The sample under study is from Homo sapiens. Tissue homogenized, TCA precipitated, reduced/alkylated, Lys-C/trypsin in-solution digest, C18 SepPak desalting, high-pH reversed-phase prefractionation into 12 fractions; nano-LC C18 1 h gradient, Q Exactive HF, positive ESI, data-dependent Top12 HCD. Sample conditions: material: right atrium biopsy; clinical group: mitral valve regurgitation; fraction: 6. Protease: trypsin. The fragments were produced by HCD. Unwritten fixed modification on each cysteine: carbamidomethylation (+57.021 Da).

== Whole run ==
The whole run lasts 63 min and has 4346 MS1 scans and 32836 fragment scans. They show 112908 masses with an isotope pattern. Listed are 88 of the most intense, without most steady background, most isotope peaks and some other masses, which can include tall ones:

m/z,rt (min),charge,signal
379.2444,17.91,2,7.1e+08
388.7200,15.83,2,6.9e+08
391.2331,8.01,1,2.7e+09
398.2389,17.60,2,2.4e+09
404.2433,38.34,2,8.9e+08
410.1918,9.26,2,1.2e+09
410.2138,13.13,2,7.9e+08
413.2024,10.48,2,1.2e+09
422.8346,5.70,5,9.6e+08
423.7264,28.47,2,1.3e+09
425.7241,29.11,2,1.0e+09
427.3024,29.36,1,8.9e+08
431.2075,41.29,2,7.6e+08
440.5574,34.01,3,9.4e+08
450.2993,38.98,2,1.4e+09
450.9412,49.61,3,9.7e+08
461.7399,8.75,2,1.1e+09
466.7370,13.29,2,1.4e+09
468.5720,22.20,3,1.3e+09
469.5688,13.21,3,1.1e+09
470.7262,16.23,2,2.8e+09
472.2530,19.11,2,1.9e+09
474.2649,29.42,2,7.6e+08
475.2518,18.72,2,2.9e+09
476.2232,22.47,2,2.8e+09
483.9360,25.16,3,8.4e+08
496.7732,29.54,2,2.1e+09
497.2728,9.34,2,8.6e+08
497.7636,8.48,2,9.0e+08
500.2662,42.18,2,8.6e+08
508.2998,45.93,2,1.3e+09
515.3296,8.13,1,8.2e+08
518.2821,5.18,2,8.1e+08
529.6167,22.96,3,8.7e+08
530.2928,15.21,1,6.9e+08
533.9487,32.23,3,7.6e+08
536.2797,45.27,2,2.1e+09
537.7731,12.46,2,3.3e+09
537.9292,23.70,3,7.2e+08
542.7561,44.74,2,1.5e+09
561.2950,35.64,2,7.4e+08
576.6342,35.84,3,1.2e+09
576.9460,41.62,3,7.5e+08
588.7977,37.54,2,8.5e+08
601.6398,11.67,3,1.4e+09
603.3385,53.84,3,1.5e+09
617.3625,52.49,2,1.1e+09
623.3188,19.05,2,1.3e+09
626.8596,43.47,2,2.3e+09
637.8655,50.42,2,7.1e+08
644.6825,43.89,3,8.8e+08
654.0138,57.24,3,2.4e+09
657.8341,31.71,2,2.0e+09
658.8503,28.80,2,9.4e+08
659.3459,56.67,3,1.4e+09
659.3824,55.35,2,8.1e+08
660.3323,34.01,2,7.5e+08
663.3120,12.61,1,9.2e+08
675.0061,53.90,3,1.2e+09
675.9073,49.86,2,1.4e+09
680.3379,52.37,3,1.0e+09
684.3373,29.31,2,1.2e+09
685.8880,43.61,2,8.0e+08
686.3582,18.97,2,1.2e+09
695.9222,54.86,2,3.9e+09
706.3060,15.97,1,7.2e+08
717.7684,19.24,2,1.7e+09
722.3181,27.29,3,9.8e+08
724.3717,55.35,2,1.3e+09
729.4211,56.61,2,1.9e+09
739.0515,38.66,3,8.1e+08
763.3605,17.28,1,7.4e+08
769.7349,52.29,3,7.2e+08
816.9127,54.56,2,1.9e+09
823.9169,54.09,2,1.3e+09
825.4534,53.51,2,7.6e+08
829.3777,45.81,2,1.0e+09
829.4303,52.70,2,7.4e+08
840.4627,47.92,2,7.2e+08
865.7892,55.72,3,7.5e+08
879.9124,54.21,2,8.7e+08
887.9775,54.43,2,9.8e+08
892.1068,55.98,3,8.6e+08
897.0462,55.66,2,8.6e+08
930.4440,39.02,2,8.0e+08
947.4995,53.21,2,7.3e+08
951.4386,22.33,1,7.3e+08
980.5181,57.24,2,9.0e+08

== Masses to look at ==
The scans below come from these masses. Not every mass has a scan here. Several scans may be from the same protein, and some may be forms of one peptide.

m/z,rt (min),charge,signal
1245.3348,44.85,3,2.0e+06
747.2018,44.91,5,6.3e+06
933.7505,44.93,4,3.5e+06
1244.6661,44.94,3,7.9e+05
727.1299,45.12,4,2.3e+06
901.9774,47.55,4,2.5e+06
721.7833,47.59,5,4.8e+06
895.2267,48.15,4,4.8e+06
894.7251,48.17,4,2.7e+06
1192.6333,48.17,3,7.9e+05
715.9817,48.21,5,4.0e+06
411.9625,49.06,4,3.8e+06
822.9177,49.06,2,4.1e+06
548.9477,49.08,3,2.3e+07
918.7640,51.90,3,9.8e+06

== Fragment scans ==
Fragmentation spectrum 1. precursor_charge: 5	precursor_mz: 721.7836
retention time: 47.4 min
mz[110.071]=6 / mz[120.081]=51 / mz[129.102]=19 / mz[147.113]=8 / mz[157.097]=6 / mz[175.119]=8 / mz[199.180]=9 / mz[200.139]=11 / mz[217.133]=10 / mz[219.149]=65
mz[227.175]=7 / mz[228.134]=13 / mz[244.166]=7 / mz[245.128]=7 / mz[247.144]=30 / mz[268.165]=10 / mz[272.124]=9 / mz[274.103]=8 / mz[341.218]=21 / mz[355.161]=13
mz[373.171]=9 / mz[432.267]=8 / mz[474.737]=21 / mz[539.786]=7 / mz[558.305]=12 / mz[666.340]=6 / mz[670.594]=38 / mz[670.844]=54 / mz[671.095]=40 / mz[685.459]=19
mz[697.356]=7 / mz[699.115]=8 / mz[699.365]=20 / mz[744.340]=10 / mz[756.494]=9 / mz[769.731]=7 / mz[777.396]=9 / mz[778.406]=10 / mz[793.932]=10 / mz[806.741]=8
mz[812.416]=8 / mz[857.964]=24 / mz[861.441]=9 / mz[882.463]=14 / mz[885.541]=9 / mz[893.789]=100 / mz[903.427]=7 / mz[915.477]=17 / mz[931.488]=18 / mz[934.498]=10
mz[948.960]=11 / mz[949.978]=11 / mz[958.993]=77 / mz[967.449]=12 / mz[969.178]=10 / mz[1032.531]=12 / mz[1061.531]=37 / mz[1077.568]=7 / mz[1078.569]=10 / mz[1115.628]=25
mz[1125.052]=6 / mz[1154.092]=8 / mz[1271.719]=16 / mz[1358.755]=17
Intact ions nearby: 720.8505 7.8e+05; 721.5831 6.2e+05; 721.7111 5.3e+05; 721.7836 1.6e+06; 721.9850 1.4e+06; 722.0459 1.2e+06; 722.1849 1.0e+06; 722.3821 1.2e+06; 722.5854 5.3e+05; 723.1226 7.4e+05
Peaks accounted for: y23^3+ 893.789, F immonium 120.081, y18^2+ 1061.531, int(NLL) 341.218, y8^2+ 474.737, b7 699.365, a2 129.102, y24^3+ 931.488, b4-H2O 355.161, int(PFQGK) 558.305, y16^2+ 948.960, y12^2+ 744.340, y25^3+ 969.178, b3 272.124, y22^3+ 861.441, b4 373.171, y20^2+ 1154.092, y1 175.119, y3 432.267, int(GDT) 274.103, y21^3+ 812.416, y20^3+ 769.731, b2 157.097, H immonium 110.071
Top hit: VGDTVNLLIPFQGKPKPQAIWTHDGCALDTRR isolated at M+1 (confidence 90%)
Source protein: Myosin-binding protein H-like (MYBPHL, A2RUH7)

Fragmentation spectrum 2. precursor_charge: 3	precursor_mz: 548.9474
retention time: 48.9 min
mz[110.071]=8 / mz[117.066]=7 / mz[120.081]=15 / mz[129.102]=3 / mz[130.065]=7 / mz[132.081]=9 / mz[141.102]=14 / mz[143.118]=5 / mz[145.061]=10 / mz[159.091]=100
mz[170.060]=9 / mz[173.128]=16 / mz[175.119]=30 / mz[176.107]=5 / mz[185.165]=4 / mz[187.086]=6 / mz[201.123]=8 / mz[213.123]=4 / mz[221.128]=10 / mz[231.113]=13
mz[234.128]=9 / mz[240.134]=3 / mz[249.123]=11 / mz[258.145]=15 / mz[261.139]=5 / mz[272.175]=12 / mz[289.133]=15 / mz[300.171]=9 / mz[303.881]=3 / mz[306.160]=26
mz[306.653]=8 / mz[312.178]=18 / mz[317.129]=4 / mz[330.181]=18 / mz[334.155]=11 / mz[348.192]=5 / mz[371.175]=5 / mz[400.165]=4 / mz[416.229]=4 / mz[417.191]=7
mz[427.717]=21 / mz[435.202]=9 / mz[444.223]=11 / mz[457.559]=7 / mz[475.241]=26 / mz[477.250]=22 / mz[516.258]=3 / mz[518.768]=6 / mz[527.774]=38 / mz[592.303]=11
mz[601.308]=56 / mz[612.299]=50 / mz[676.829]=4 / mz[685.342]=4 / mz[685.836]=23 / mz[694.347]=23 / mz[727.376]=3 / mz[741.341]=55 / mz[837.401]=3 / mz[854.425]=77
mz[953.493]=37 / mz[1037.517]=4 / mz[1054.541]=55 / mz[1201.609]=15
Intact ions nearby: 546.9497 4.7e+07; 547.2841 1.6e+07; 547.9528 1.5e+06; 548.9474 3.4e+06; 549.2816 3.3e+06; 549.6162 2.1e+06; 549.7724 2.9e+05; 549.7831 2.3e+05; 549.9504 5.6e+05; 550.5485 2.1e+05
Peaks accounted for: W immonium 159.091, y6 854.425, y9^2+ 601.308, y8 1054.541, y5 741.341, y4 612.299, y8^2+ 527.774, y7 953.493, y1 175.119, y3 475.241, int(WF-CO) 306.160, y10-NH3^2+ 685.836, y10^2+ 694.347, y7^2+ 477.250, y6^2+ 427.717, y2 312.178, int(FTV-H2O) 330.181, int(TV-CO) 173.128, F immonium 120.081, b3 258.145, y9 1201.609, int(FT-H2O) 231.113, int(LW-CO) 272.175, b4 444.223, int(FT) 249.123, y9-H2O^2+ 592.303, int(WF) 334.155, b2 145.061, int(FT-CO) 221.128, int(WFT) 435.202, int(LW) 300.171, int(TV) 201.123, y4^2+ 306.653, H immonium 110.071, a2 117.066, int(WFT-H2O) 417.191, y8-H2O^2+ 518.768, y5^2+ 371.175, int(FTV) 348.192, y10-H2O^2+ 685.342, a4 416.229, y8-NH3 1037.517, y6-NH3 837.401, b3-H2O 240.134
Top hit: SGLWFTVLEHYHR (confidence 99%)
Source protein: Myosin-binding protein H-like (MYBPHL, A2RUH7)

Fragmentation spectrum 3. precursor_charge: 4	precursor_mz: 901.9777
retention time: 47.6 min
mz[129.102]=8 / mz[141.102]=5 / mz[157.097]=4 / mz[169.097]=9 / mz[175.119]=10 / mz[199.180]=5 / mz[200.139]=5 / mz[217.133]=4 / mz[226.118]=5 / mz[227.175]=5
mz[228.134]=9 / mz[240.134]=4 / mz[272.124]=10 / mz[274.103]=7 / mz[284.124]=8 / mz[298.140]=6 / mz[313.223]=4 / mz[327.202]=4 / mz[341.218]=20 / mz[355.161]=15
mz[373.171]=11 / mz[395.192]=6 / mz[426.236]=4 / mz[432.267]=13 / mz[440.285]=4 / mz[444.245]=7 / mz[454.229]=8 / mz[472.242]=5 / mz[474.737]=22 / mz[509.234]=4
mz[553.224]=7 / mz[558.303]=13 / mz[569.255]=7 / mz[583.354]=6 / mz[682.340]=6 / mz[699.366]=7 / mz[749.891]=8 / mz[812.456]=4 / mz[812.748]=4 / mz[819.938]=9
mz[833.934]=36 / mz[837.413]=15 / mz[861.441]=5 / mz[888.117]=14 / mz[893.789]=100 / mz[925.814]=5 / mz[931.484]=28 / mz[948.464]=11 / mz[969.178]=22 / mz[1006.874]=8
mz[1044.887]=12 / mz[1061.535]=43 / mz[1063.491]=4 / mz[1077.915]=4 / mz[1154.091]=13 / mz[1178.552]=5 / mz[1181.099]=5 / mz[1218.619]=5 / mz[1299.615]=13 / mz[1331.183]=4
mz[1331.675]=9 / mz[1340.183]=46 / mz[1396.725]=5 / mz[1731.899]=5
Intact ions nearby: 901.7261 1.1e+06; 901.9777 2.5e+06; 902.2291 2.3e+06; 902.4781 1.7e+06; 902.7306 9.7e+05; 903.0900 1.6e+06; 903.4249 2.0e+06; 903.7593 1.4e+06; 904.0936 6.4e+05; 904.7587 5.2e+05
Peaks accounted for: y23^3+ 893.789, y23^2+ 1340.183, y18^2+ 1061.535, y24^3+ 931.484, y25^3+ 969.178, y8^2+ 474.737, int(NLL) 341.218, b4-H2O 355.161, y20^2+ 1154.091, int(PFQGK) 558.303, y3 432.267, y27^3+ 1044.887, b4 373.171, y8 948.464, b3 272.124, y1 175.119, int(NL) 228.134, y23-NH3^2+ 1331.675, a2 129.102, b5-H2O 454.229, y26^3+ 1006.874, b6-NH3 569.255, b7 699.366, a5 444.245, int(GDT) 274.103, b7-NH3 682.340, b5 472.242, int(PQ) 226.118, int(LL-CO) 199.180, int(LL) 227.175, int(NL-CO) 200.139, y22^3+ 861.441, y24^2+ 1396.725, int(VNL) 327.202, b8 812.456, y28^3+ 1077.915, y9 1063.491, y23-H2O^2+ 1331.183, int(VNLL) 440.285, b2 157.097
Top hit: VGDTVNLLIPFQGKPKPQAIWTHDGCALDTRR isolated at M+1 (confidence 90%)
Source protein: Myosin-binding protein H-like (MYBPHL, A2RUH7)

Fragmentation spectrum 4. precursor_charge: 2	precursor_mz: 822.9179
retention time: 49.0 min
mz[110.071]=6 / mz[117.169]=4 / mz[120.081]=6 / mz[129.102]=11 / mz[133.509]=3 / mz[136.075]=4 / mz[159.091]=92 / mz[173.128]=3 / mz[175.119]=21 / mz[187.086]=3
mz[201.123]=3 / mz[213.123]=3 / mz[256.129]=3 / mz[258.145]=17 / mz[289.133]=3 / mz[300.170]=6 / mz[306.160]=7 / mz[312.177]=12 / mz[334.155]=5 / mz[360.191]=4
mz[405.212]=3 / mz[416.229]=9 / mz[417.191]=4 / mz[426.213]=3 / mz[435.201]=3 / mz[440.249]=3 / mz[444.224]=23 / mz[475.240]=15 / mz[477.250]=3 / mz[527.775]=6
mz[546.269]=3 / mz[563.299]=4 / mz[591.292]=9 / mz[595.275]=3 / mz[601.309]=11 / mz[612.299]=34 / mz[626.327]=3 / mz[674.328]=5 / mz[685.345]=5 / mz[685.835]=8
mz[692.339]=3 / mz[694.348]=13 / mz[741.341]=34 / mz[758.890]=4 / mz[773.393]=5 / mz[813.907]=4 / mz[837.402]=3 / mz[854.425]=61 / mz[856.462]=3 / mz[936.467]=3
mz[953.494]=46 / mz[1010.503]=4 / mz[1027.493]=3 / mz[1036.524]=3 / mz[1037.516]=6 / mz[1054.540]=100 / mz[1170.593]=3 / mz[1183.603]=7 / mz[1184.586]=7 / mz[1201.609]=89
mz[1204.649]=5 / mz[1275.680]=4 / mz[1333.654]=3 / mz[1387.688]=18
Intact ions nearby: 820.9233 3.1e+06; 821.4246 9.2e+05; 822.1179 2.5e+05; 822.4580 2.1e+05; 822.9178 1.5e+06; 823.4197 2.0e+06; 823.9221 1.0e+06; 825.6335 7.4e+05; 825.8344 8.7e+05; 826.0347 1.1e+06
The same neutral mass as scan 2, at another charge and at about the same time. Shared peaks include scan 2's y6, y7, y7^2+, y8, y8^2+, y9, y9^2+ and y10^2+.
Peaks accounted for: y8 1054.540, W immonium 159.091, y9 1201.609, y6 854.425, y7 953.494, y4 612.299, y5 741.341, b4 444.224, y1 175.119, y10 1387.688, b3 258.145, y3 475.240, y10^2+ 694.348, y2 312.177, y9^2+ 601.309, b5 591.292, a4 416.229, y10-NH3^2+ 685.835, y9-H2O 1183.603, y9-NH3 1184.586, int(WF-CO) 306.160, y8^2+ 527.775, y8-NH3 1037.516, F immonium 120.081, H immonium 110.071, int(LW) 300.170, b6-H2O 674.328, b7-H2O 773.393, y10-H2O^2+ 685.345, int(WF) 334.155, a5 563.299, int(WFT-H2O) 417.191, precursor-H2O^2+ 813.907, Y immonium 136.075, b6 692.339, y7^2+ 477.250, y8-H2O 1036.524, int(TV) 201.123, int(WFT) 435.201, int(TV-CO) 173.128, b10 1170.593, b4-H2O 426.213, y6-NH3 837.402, y4-NH3 595.275, b11 1333.654, y7-NH3 936.467
Top hit: SGLWFTVLEHYHR (confidence 99%)
Source protein: Myosin-binding protein H-like (MYBPHL, A2RUH7)

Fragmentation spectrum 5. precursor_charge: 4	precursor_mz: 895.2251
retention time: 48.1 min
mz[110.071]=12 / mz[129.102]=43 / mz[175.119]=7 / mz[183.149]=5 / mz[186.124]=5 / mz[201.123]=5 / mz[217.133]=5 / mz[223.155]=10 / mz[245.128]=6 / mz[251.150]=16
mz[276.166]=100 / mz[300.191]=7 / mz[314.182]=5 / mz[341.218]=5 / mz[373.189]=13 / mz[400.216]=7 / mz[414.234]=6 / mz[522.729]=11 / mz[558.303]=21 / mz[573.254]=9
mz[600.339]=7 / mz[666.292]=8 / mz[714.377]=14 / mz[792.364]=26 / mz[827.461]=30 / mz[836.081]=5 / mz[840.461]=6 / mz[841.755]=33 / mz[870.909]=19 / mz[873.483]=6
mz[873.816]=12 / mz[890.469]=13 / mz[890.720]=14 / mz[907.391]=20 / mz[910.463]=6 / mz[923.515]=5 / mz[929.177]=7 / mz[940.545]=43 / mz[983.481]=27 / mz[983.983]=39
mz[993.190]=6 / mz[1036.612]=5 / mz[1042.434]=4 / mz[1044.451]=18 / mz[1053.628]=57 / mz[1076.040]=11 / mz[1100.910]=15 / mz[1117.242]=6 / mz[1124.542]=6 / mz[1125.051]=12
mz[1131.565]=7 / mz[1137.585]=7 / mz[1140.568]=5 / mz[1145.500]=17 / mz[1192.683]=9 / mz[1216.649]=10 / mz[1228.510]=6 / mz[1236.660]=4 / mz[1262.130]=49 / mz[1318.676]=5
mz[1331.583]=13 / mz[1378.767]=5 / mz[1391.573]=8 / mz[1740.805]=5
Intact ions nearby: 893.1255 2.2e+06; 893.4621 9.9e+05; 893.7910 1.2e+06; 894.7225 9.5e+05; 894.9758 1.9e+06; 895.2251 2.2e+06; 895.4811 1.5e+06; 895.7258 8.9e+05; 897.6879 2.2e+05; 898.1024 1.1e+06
Peaks accounted for: y2 276.166, b10 1053.628, y22^2+ 1262.130, b9 940.545, y17^2+ isotope 983.983, y22^3+ 841.755, b8 827.461, y17^2+ 983.481, y7 792.364, int(PFQGK) 558.303, y8 907.391, y15^2+ 870.909, y9 1044.451, y10 1145.500, b30^3+ 1100.910, b7 714.377, precursor-NH3^4+ isotope 890.720, precursor-NH3^4+ 890.469, y11 1331.583, int(PFQ) 373.189, H immonium 110.071, y9^2+ 522.729, y19^2+ 1076.040, y10^2+ 573.254, y11^2+ 666.292, y1 175.119, b4 400.216, b6 600.339, y20-NH3^2+ 1131.565, b8^2+ 414.234, int(PF) 245.128, int(PF-CO) 217.133, b9-NH3 923.515, y15 1740.805, y23^2+ 1318.676, int(QGK) 314.182, int(NLL) 341.218, int(TV) 201.123, int(GK) 186.124
Top hit: KVGDTVNLLIPFQGKPKPQAIWTHDGCALDTR isolated at M+2 (confidence 99%)
Source protein: Myosin-binding protein H-like (MYBPHL, A2RUH7)

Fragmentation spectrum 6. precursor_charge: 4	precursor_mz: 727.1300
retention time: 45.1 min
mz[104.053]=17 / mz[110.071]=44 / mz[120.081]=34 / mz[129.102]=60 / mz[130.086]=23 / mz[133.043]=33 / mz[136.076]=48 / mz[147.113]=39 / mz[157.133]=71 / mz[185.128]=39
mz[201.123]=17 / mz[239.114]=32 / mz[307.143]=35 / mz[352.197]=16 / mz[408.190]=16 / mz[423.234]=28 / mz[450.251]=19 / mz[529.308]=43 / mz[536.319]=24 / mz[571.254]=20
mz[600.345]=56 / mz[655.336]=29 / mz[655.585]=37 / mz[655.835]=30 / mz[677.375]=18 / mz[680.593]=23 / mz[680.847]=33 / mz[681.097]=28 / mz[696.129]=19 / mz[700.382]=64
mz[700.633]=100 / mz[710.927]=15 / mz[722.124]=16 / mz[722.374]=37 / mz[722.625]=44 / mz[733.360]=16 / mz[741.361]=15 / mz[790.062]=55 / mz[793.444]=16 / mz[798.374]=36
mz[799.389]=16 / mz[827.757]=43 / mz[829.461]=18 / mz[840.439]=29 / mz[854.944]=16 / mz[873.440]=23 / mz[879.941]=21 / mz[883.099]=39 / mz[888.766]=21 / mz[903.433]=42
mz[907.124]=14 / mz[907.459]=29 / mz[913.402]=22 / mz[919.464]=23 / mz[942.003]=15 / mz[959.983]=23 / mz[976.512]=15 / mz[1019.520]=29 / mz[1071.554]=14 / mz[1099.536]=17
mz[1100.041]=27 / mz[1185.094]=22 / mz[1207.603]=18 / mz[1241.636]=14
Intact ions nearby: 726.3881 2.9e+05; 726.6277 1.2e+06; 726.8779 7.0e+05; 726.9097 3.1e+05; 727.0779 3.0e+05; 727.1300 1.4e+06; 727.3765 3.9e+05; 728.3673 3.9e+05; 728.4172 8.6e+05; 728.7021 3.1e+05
Peaks accounted for: a2 157.133, y1-H2O 129.102, y21^3+ 790.062, Y immonium 136.076, precursor-NH3^4+ isotope 722.625, H immonium 110.071, y22^3+ 827.757, b2 185.128, y1 147.113, y23^4+ isotope 655.585, precursor-NH3^4+ 722.374, y7 798.374, y2 307.143, F immonium 120.081, y24^4+ isotope 680.847, C(cam) immonium 133.043, int(TH) 239.114, y23^4+ 2nd isotope 655.835, y23^4+ 655.336, y18^2+ 1019.520, y24^3+ isotope 907.459, y24^4+ 2nd isotope 681.097, b4 423.234, y19^2+ isotope 1100.041, b5 536.319, y16^2+ 919.464, y23^3+ 873.440, y1-NH3 130.086, y24^4+ 680.593, y8 913.402, y4 571.254, y19^2+ 1099.536, int(SL) 201.123, y15^2+ 854.944, int(LTH) 352.197, precursor-H2O^4+ 722.124, y3 408.190, y19^3+ 733.360, y6 741.361, y24^3+ 907.124
Top hit: ALTHLGICSLEIRKPGPFDGGIYTCK isolated at M+2 (confidence 99%)
Source protein: Myosin-binding protein H-like (MYBPHL, A2RUH7)

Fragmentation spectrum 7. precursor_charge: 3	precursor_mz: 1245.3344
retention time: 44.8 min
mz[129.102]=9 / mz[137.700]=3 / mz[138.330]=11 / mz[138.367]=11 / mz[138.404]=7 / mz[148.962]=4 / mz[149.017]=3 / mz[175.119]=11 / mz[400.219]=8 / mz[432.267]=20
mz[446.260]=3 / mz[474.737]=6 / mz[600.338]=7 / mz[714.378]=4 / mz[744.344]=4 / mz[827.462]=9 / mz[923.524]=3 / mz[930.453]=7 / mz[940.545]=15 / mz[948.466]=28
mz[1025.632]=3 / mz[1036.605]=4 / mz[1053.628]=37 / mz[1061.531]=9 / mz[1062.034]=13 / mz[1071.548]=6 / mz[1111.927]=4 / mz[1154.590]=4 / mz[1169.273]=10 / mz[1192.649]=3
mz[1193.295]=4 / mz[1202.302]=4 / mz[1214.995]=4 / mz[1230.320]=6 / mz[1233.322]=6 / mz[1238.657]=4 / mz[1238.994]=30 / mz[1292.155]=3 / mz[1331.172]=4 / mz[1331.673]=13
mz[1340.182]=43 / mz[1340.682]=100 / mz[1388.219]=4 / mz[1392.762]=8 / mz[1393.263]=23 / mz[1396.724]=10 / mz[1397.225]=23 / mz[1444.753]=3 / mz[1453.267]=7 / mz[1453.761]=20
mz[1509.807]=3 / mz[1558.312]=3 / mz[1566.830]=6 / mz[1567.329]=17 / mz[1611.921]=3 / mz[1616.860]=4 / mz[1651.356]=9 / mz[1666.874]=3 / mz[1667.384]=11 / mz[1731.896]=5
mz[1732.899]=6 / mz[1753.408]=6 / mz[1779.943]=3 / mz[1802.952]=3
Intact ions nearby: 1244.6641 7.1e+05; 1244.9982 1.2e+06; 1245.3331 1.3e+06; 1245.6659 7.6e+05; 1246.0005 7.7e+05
Peaks accounted for: y23^2+ isotope 1340.682, y23^2+ 1340.182, b10 1053.628, precursor-NH3^3+ 1238.994, y8 948.466, y24^2+ isotope 1397.225, b25^2+ isotope 1393.263, y3 432.267, y25^2+ isotope 1453.761, y27^2+ isotope 1567.329, b9 940.545, y18^2+ isotope 1062.034, y23-NH3^2+ 1331.673, y29^2+ isotope 1667.384, y1 175.119, y24^2+ 1396.724, y18^2+ 1061.531, b8 827.462, b25^2+ 1392.762, b4 400.219, y25^2+ 1453.267, y8-H2O 930.453, b6 600.338, y8^2+ 474.737, y27^2+ 1566.830, b10-NH3 1036.605, y24-NH3^2+ 1388.219, precursor-H2O^3+ 1238.657, y12^2+ 744.344, b7 714.378, y23-H2O^2+ 1331.172, y25-NH3^2+ 1444.753, a10 1025.632, y26^2+ 1509.807, y27-NH3^2+ 1558.312, y29^2+ 1666.874, b9-NH3 923.524
Top hit: KVGDTVNLLIPFQGKPKPQAIWTHDGCALDTRR isolated at M+2 (confidence 75%); KVGDTVNLLIPFQGKPKPQ(+0.98)AIWTHDGCALDTRR isolated at M+1 (confidence 10%); anything else (confidence 15%)
A deamidated peptide is hard to tell from a heavier isotope of the unmodified one.
Source protein: Myosin-binding protein H-like (MYBPHL, A2RUH7)

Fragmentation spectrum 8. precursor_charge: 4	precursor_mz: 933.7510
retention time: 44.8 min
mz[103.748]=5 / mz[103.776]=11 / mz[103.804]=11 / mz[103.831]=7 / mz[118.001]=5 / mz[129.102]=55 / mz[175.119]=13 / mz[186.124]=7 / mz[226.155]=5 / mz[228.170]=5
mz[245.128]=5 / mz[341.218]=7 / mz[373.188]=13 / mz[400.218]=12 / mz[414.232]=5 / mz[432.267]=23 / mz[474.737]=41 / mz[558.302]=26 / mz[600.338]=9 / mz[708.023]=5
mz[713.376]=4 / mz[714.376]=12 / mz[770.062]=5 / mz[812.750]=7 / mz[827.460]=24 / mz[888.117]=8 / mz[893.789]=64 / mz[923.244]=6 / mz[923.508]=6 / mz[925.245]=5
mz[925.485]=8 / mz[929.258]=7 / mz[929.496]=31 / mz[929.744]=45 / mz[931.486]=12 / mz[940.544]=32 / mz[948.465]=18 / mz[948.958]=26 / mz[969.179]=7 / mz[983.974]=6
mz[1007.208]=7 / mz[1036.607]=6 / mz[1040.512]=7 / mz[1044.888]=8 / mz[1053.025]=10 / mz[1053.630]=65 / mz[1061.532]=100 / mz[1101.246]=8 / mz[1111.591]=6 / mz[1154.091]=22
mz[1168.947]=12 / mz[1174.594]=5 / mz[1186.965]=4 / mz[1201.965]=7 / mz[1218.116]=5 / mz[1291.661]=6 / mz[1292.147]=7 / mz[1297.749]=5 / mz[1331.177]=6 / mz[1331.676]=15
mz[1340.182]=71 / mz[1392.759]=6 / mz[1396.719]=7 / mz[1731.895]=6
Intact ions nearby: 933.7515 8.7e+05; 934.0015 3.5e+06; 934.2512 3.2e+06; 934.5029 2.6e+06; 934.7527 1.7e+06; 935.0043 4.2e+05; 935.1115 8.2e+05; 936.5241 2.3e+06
Peaks accounted for: y18^2+ 1061.532, y23^2+ 1340.182, b10 1053.630, y23^3+ 893.789, precursor-NH3^4+ isotope 929.744, y8^2+ 474.737, b9 940.544, precursor-NH3^4+ 929.496, y16^2+ 948.958, int(PFQGK) 558.302, b8 827.460, y3 432.267, y20^2+ 1154.091, y8 948.465, y23-NH3^2+ 1331.676, int(PFQ) 373.188, y1 175.119, b4 400.218, y24^3+ 931.486, b7 714.376, y31^3+ 1168.947, y18-NH3^2+ 1053.025, b6 600.338, y27^3+ 1044.888, y32^3+ 1201.965, y24^2+ 1396.719, y25^3+ 969.179, int(NLL) 341.218, int(GK) 186.124, y29^3+ 1111.591, b25^2+ 1392.759, y23-H2O^2+ 1331.177, b10-NH3 1036.607, y22^2+ 1291.661, y21^2+ 1218.116, int(PF) 245.128, b8^2+ 414.232, b2 228.170, int(KP) 226.155, b12 1297.749, y18^3+ 708.023
Top hit: KVGDTVNLLIPFQGKPKPQAIWTHDGCALDTRR (confidence 99%)
Source protein: Myosin-binding protein H-like (MYBPHL, A2RUH7)

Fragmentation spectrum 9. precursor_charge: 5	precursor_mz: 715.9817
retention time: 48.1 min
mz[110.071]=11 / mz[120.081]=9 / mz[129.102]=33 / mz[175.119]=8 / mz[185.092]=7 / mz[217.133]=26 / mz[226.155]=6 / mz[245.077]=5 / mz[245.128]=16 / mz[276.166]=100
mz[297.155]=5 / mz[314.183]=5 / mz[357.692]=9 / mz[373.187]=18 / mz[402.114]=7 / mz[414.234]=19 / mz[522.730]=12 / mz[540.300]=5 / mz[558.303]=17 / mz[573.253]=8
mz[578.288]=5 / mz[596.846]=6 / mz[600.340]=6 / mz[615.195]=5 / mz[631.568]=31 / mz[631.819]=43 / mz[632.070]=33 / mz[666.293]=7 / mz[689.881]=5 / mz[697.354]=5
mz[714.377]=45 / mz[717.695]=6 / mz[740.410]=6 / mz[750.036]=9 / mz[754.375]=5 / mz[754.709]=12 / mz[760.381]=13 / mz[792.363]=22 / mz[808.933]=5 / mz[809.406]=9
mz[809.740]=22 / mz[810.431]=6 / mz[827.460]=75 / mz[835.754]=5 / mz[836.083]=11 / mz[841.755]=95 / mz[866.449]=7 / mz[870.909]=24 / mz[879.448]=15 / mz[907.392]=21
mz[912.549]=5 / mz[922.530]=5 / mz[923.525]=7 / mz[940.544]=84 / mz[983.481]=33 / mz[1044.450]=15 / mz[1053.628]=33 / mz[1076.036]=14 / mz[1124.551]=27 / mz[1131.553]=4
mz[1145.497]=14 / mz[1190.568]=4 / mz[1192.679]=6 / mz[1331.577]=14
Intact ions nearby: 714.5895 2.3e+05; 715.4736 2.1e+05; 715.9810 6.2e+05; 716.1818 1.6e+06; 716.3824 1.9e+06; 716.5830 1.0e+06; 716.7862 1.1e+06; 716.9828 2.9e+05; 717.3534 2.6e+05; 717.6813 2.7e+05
Against scan 8, this peptide measures about 156.10 Da lighter. Shared peaks include that scan's b6, b7, b8, b8^2+, b9, b10 and y1. Shifted by that mass, divided by the ion's charge: that scan's y3 to 276.166 (y2 here), y8 to 792.363 (y7 here), y16^2+ to 870.909 (y15^2+ here), y18^2+ to 983.481 (y17^2+ here), y20^2+ to 1076.036 (y19^2+ here).
Peaks accounted for: y2 276.166, y22^3+ 841.755, b9 940.544, b8 827.460, b7 714.377, b10 1053.628, y17^2+ 983.481, int(PF-CO) 217.133, y15^2+ 870.909, y21^3+ isotope 809.740, y7 792.363, y8 907.392, b8^2+ 414.234, int(PFQ) 373.187, int(PFQGK) 558.303, int(PF) 245.128, y23^3+ 879.448, y9 1044.450, y19^2+ 1076.036, y10 1145.497, y11 1331.577, y20^3+ 760.381, y9^2+ 522.730, H immonium 110.071, y21^3+ 809.406, b7^2+ 357.692, F immonium 120.081, y10^2+ 573.253, y1 175.119, b9-NH3 923.525, y11^2+ 666.293, b6 600.340, b8-NH3 810.431, y19^3+ 717.695, int(KP) 226.155, int(QGK) 314.183, a9 912.549, b7-NH3 697.354, b9-H2O 922.530, int(PQA) 297.155, y20-NH3^2+ 1131.553
Top hit: KVGDTVNLLIPFQGKPKPQAIWTHDGCALDTR (confidence 99%)
Source protein: Myosin-binding protein H-like (MYBPHL, A2RUH7)

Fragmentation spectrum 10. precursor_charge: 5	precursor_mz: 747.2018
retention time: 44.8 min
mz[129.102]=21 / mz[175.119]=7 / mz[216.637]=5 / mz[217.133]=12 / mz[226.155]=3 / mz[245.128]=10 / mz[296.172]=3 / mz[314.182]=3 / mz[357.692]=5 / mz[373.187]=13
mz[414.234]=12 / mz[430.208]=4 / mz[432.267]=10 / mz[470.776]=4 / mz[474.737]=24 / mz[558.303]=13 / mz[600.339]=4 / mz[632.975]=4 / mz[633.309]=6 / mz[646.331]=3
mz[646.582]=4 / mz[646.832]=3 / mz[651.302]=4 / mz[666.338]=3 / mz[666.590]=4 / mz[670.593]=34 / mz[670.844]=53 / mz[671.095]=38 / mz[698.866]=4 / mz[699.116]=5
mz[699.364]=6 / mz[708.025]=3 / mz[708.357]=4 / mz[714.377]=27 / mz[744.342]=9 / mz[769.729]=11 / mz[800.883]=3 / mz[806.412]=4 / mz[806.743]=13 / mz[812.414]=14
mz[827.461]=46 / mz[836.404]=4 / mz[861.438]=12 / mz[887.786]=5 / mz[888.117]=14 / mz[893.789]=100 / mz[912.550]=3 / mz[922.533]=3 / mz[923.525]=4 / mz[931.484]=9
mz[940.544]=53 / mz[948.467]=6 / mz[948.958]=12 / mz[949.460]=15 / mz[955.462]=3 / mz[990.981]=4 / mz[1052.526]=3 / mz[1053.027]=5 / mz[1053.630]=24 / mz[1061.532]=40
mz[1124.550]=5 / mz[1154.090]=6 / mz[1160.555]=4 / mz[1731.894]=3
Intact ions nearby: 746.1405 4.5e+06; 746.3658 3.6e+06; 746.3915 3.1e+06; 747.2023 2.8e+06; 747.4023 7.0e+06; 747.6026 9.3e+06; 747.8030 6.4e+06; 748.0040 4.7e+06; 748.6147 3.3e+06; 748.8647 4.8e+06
The same neutral mass as scan 8, in a different charge state and at about the same time. Recurring here: that scan's y8, y8^2+, y16^2+, y18^2+, y18^3+, y20^2+, y23^3+ and y24^3+.
Peaks accounted for: y23^3+ 893.789, b9 940.544, b8 827.461, y18^2+ 1061.532, b7 714.377, b10 1053.630, y8^2+ 474.737, y16^2+ isotope 949.460, y21^3+ 812.414, int(PFQGK) 558.303, int(PFQ) 373.187, b8^2+ 414.234, y22^3+ 861.438, y16^2+ 948.958, int(PF-CO) 217.133, y20^3+ 769.729, y3 432.267, int(PF) 245.128, y24^3+ 931.484, y12^2+ 744.342, y1 175.119, y20^2+ 1154.090, y16^3+ isotope 633.309, y8 948.467, y3^2+ 216.637, y18-NH3^2+ 1053.027, b7^2+ 357.692, y18^3+ isotope 708.357, y16^3+ 632.975, b6 600.339, y14^2+ 836.404, b9-NH3 923.525, b9^2+ 470.776, y11^2+ 651.302, int(PFQG) 430.208, int(KP) 226.155, int(QGK) 314.182, y18^3+ 708.025, y18-H2O^2+ 1052.526, b9-H2O 922.533, a9 912.550, y13^2+ 800.883
Top hit: KVGDTVNLLIPFQGKPKPQAIWTHDGCALDTRR (confidence 99%)
Source protein: Myosin-binding protein H-like (MYBPHL, A2RUH7)

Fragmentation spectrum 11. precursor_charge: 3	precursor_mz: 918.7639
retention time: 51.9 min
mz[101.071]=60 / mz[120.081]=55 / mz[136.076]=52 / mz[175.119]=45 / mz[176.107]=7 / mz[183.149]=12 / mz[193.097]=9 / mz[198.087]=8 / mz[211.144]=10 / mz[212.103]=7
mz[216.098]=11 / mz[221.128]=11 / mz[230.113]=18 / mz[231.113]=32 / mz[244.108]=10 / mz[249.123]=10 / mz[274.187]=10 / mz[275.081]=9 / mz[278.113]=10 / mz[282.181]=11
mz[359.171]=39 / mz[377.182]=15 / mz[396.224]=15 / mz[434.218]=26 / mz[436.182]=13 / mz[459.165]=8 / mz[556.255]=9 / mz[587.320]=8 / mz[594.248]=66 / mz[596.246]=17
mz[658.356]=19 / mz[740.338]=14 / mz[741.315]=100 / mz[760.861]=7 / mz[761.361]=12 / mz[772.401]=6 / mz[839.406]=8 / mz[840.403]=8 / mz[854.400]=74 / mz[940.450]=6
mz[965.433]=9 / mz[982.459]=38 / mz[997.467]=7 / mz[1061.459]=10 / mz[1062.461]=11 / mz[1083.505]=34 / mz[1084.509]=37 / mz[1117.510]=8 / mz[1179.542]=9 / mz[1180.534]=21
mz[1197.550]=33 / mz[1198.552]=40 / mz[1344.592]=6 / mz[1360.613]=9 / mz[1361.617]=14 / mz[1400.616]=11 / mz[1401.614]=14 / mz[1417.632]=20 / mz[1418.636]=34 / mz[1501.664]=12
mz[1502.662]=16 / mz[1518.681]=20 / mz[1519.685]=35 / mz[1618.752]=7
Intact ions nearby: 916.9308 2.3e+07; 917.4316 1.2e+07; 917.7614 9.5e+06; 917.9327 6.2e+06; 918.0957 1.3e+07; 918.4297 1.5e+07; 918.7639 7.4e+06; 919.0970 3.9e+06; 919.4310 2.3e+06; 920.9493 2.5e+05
Peaks accounted for: y5 741.315, y6 854.400, y4 594.248, Q immonium 101.071, F immonium 120.081, Y immonium 136.076, y1 175.119, y9 isotope 1198.552, b3-H2O 359.171, y7 982.459, y8 isotope 1084.509, y12 isotope 1519.685, y8 1083.505, y11 isotope 1418.636, y9 1197.550, b2-H2O 231.113, y3 434.218, y9-NH3 1180.534, y11 1417.632, y12 1518.681, b6 658.356, int(TQ) 230.113, y12-NH3 isotope 1502.662, b3 377.182, y10 isotope 1361.617, y11-NH3 isotope 1401.614, int(TGYN) 436.182, int(PL-CO) 183.149, y12-NH3 1501.664, int(NT) 216.098, a2 221.128, int(PLA) 282.181, y11-NH3 1400.616, b2 249.123, y2 274.187, int(YN) 278.113, int(PL) 211.144, y9-H2O 1179.542, y7-NH3 965.433, y10 1360.613, b5 587.320, int(NT-H2O) 198.087, int(TQ-H2O) 212.103
Top hit: FTQPLADCTTVTGYNTQLFCCVR isolated at M+2 (confidence 90%)
Source protein: Myosin-binding protein H-like (MYBPHL, A2RUH7)

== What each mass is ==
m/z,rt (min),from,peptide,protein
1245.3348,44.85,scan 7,KVGDTVNLLIPFQGKPKPQAIWTHDGCALDTRR isolated at M+2 (uncertain),MYBPHL
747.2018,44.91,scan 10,KVGDTVNLLIPFQGKPKPQAIWTHDGCALDTRR,MYBPHL
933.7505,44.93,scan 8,KVGDTVNLLIPFQGKPKPQAIWTHDGCALDTRR,MYBPHL
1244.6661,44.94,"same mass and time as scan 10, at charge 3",KVGDTVNLLIPFQGKPKPQAIWTHDGCALDTRR,MYBPHL
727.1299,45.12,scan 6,ALTHLGICSLEIRKPGPFDGGIYTCK isolated at M+2,MYBPHL
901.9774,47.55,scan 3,VGDTVNLLIPFQGKPKPQAIWTHDGCALDTRR isolated at M+1,MYBPHL
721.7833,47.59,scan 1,VGDTVNLLIPFQGKPKPQAIWTHDGCALDTRR isolated at M+1,MYBPHL
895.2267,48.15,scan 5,KVGDTVNLLIPFQGKPKPQAIWTHDGCALDTR isolated at M+2,MYBPHL
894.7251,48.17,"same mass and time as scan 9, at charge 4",KVGDTVNLLIPFQGKPKPQAIWTHDGCALDTR,MYBPHL
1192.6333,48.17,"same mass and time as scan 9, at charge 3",KVGDTVNLLIPFQGKPKPQAIWTHDGCALDTR,MYBPHL
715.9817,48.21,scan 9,KVGDTVNLLIPFQGKPKPQAIWTHDGCALDTR,MYBPHL
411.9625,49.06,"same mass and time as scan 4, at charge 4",SGLWFTVLEHYHR,MYBPHL
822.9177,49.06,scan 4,SGLWFTVLEHYHR,MYBPHL
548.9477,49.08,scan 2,SGLWFTVLEHYHR,MYBPHL
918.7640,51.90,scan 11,FTQPLADCTTVTGYNTQLFCCVR isolated at M+2,MYBPHL

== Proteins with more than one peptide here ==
- Scans 1, 2, 3, 4, 5, 6, 7, 8, 9, 10 and 11: 6 peptides of Myosin-binding protein H-like (MYBPHL, A2RUH7). These scans cover residues 66-98, 189-201, 263-285 and 309-334 of its 354 residues.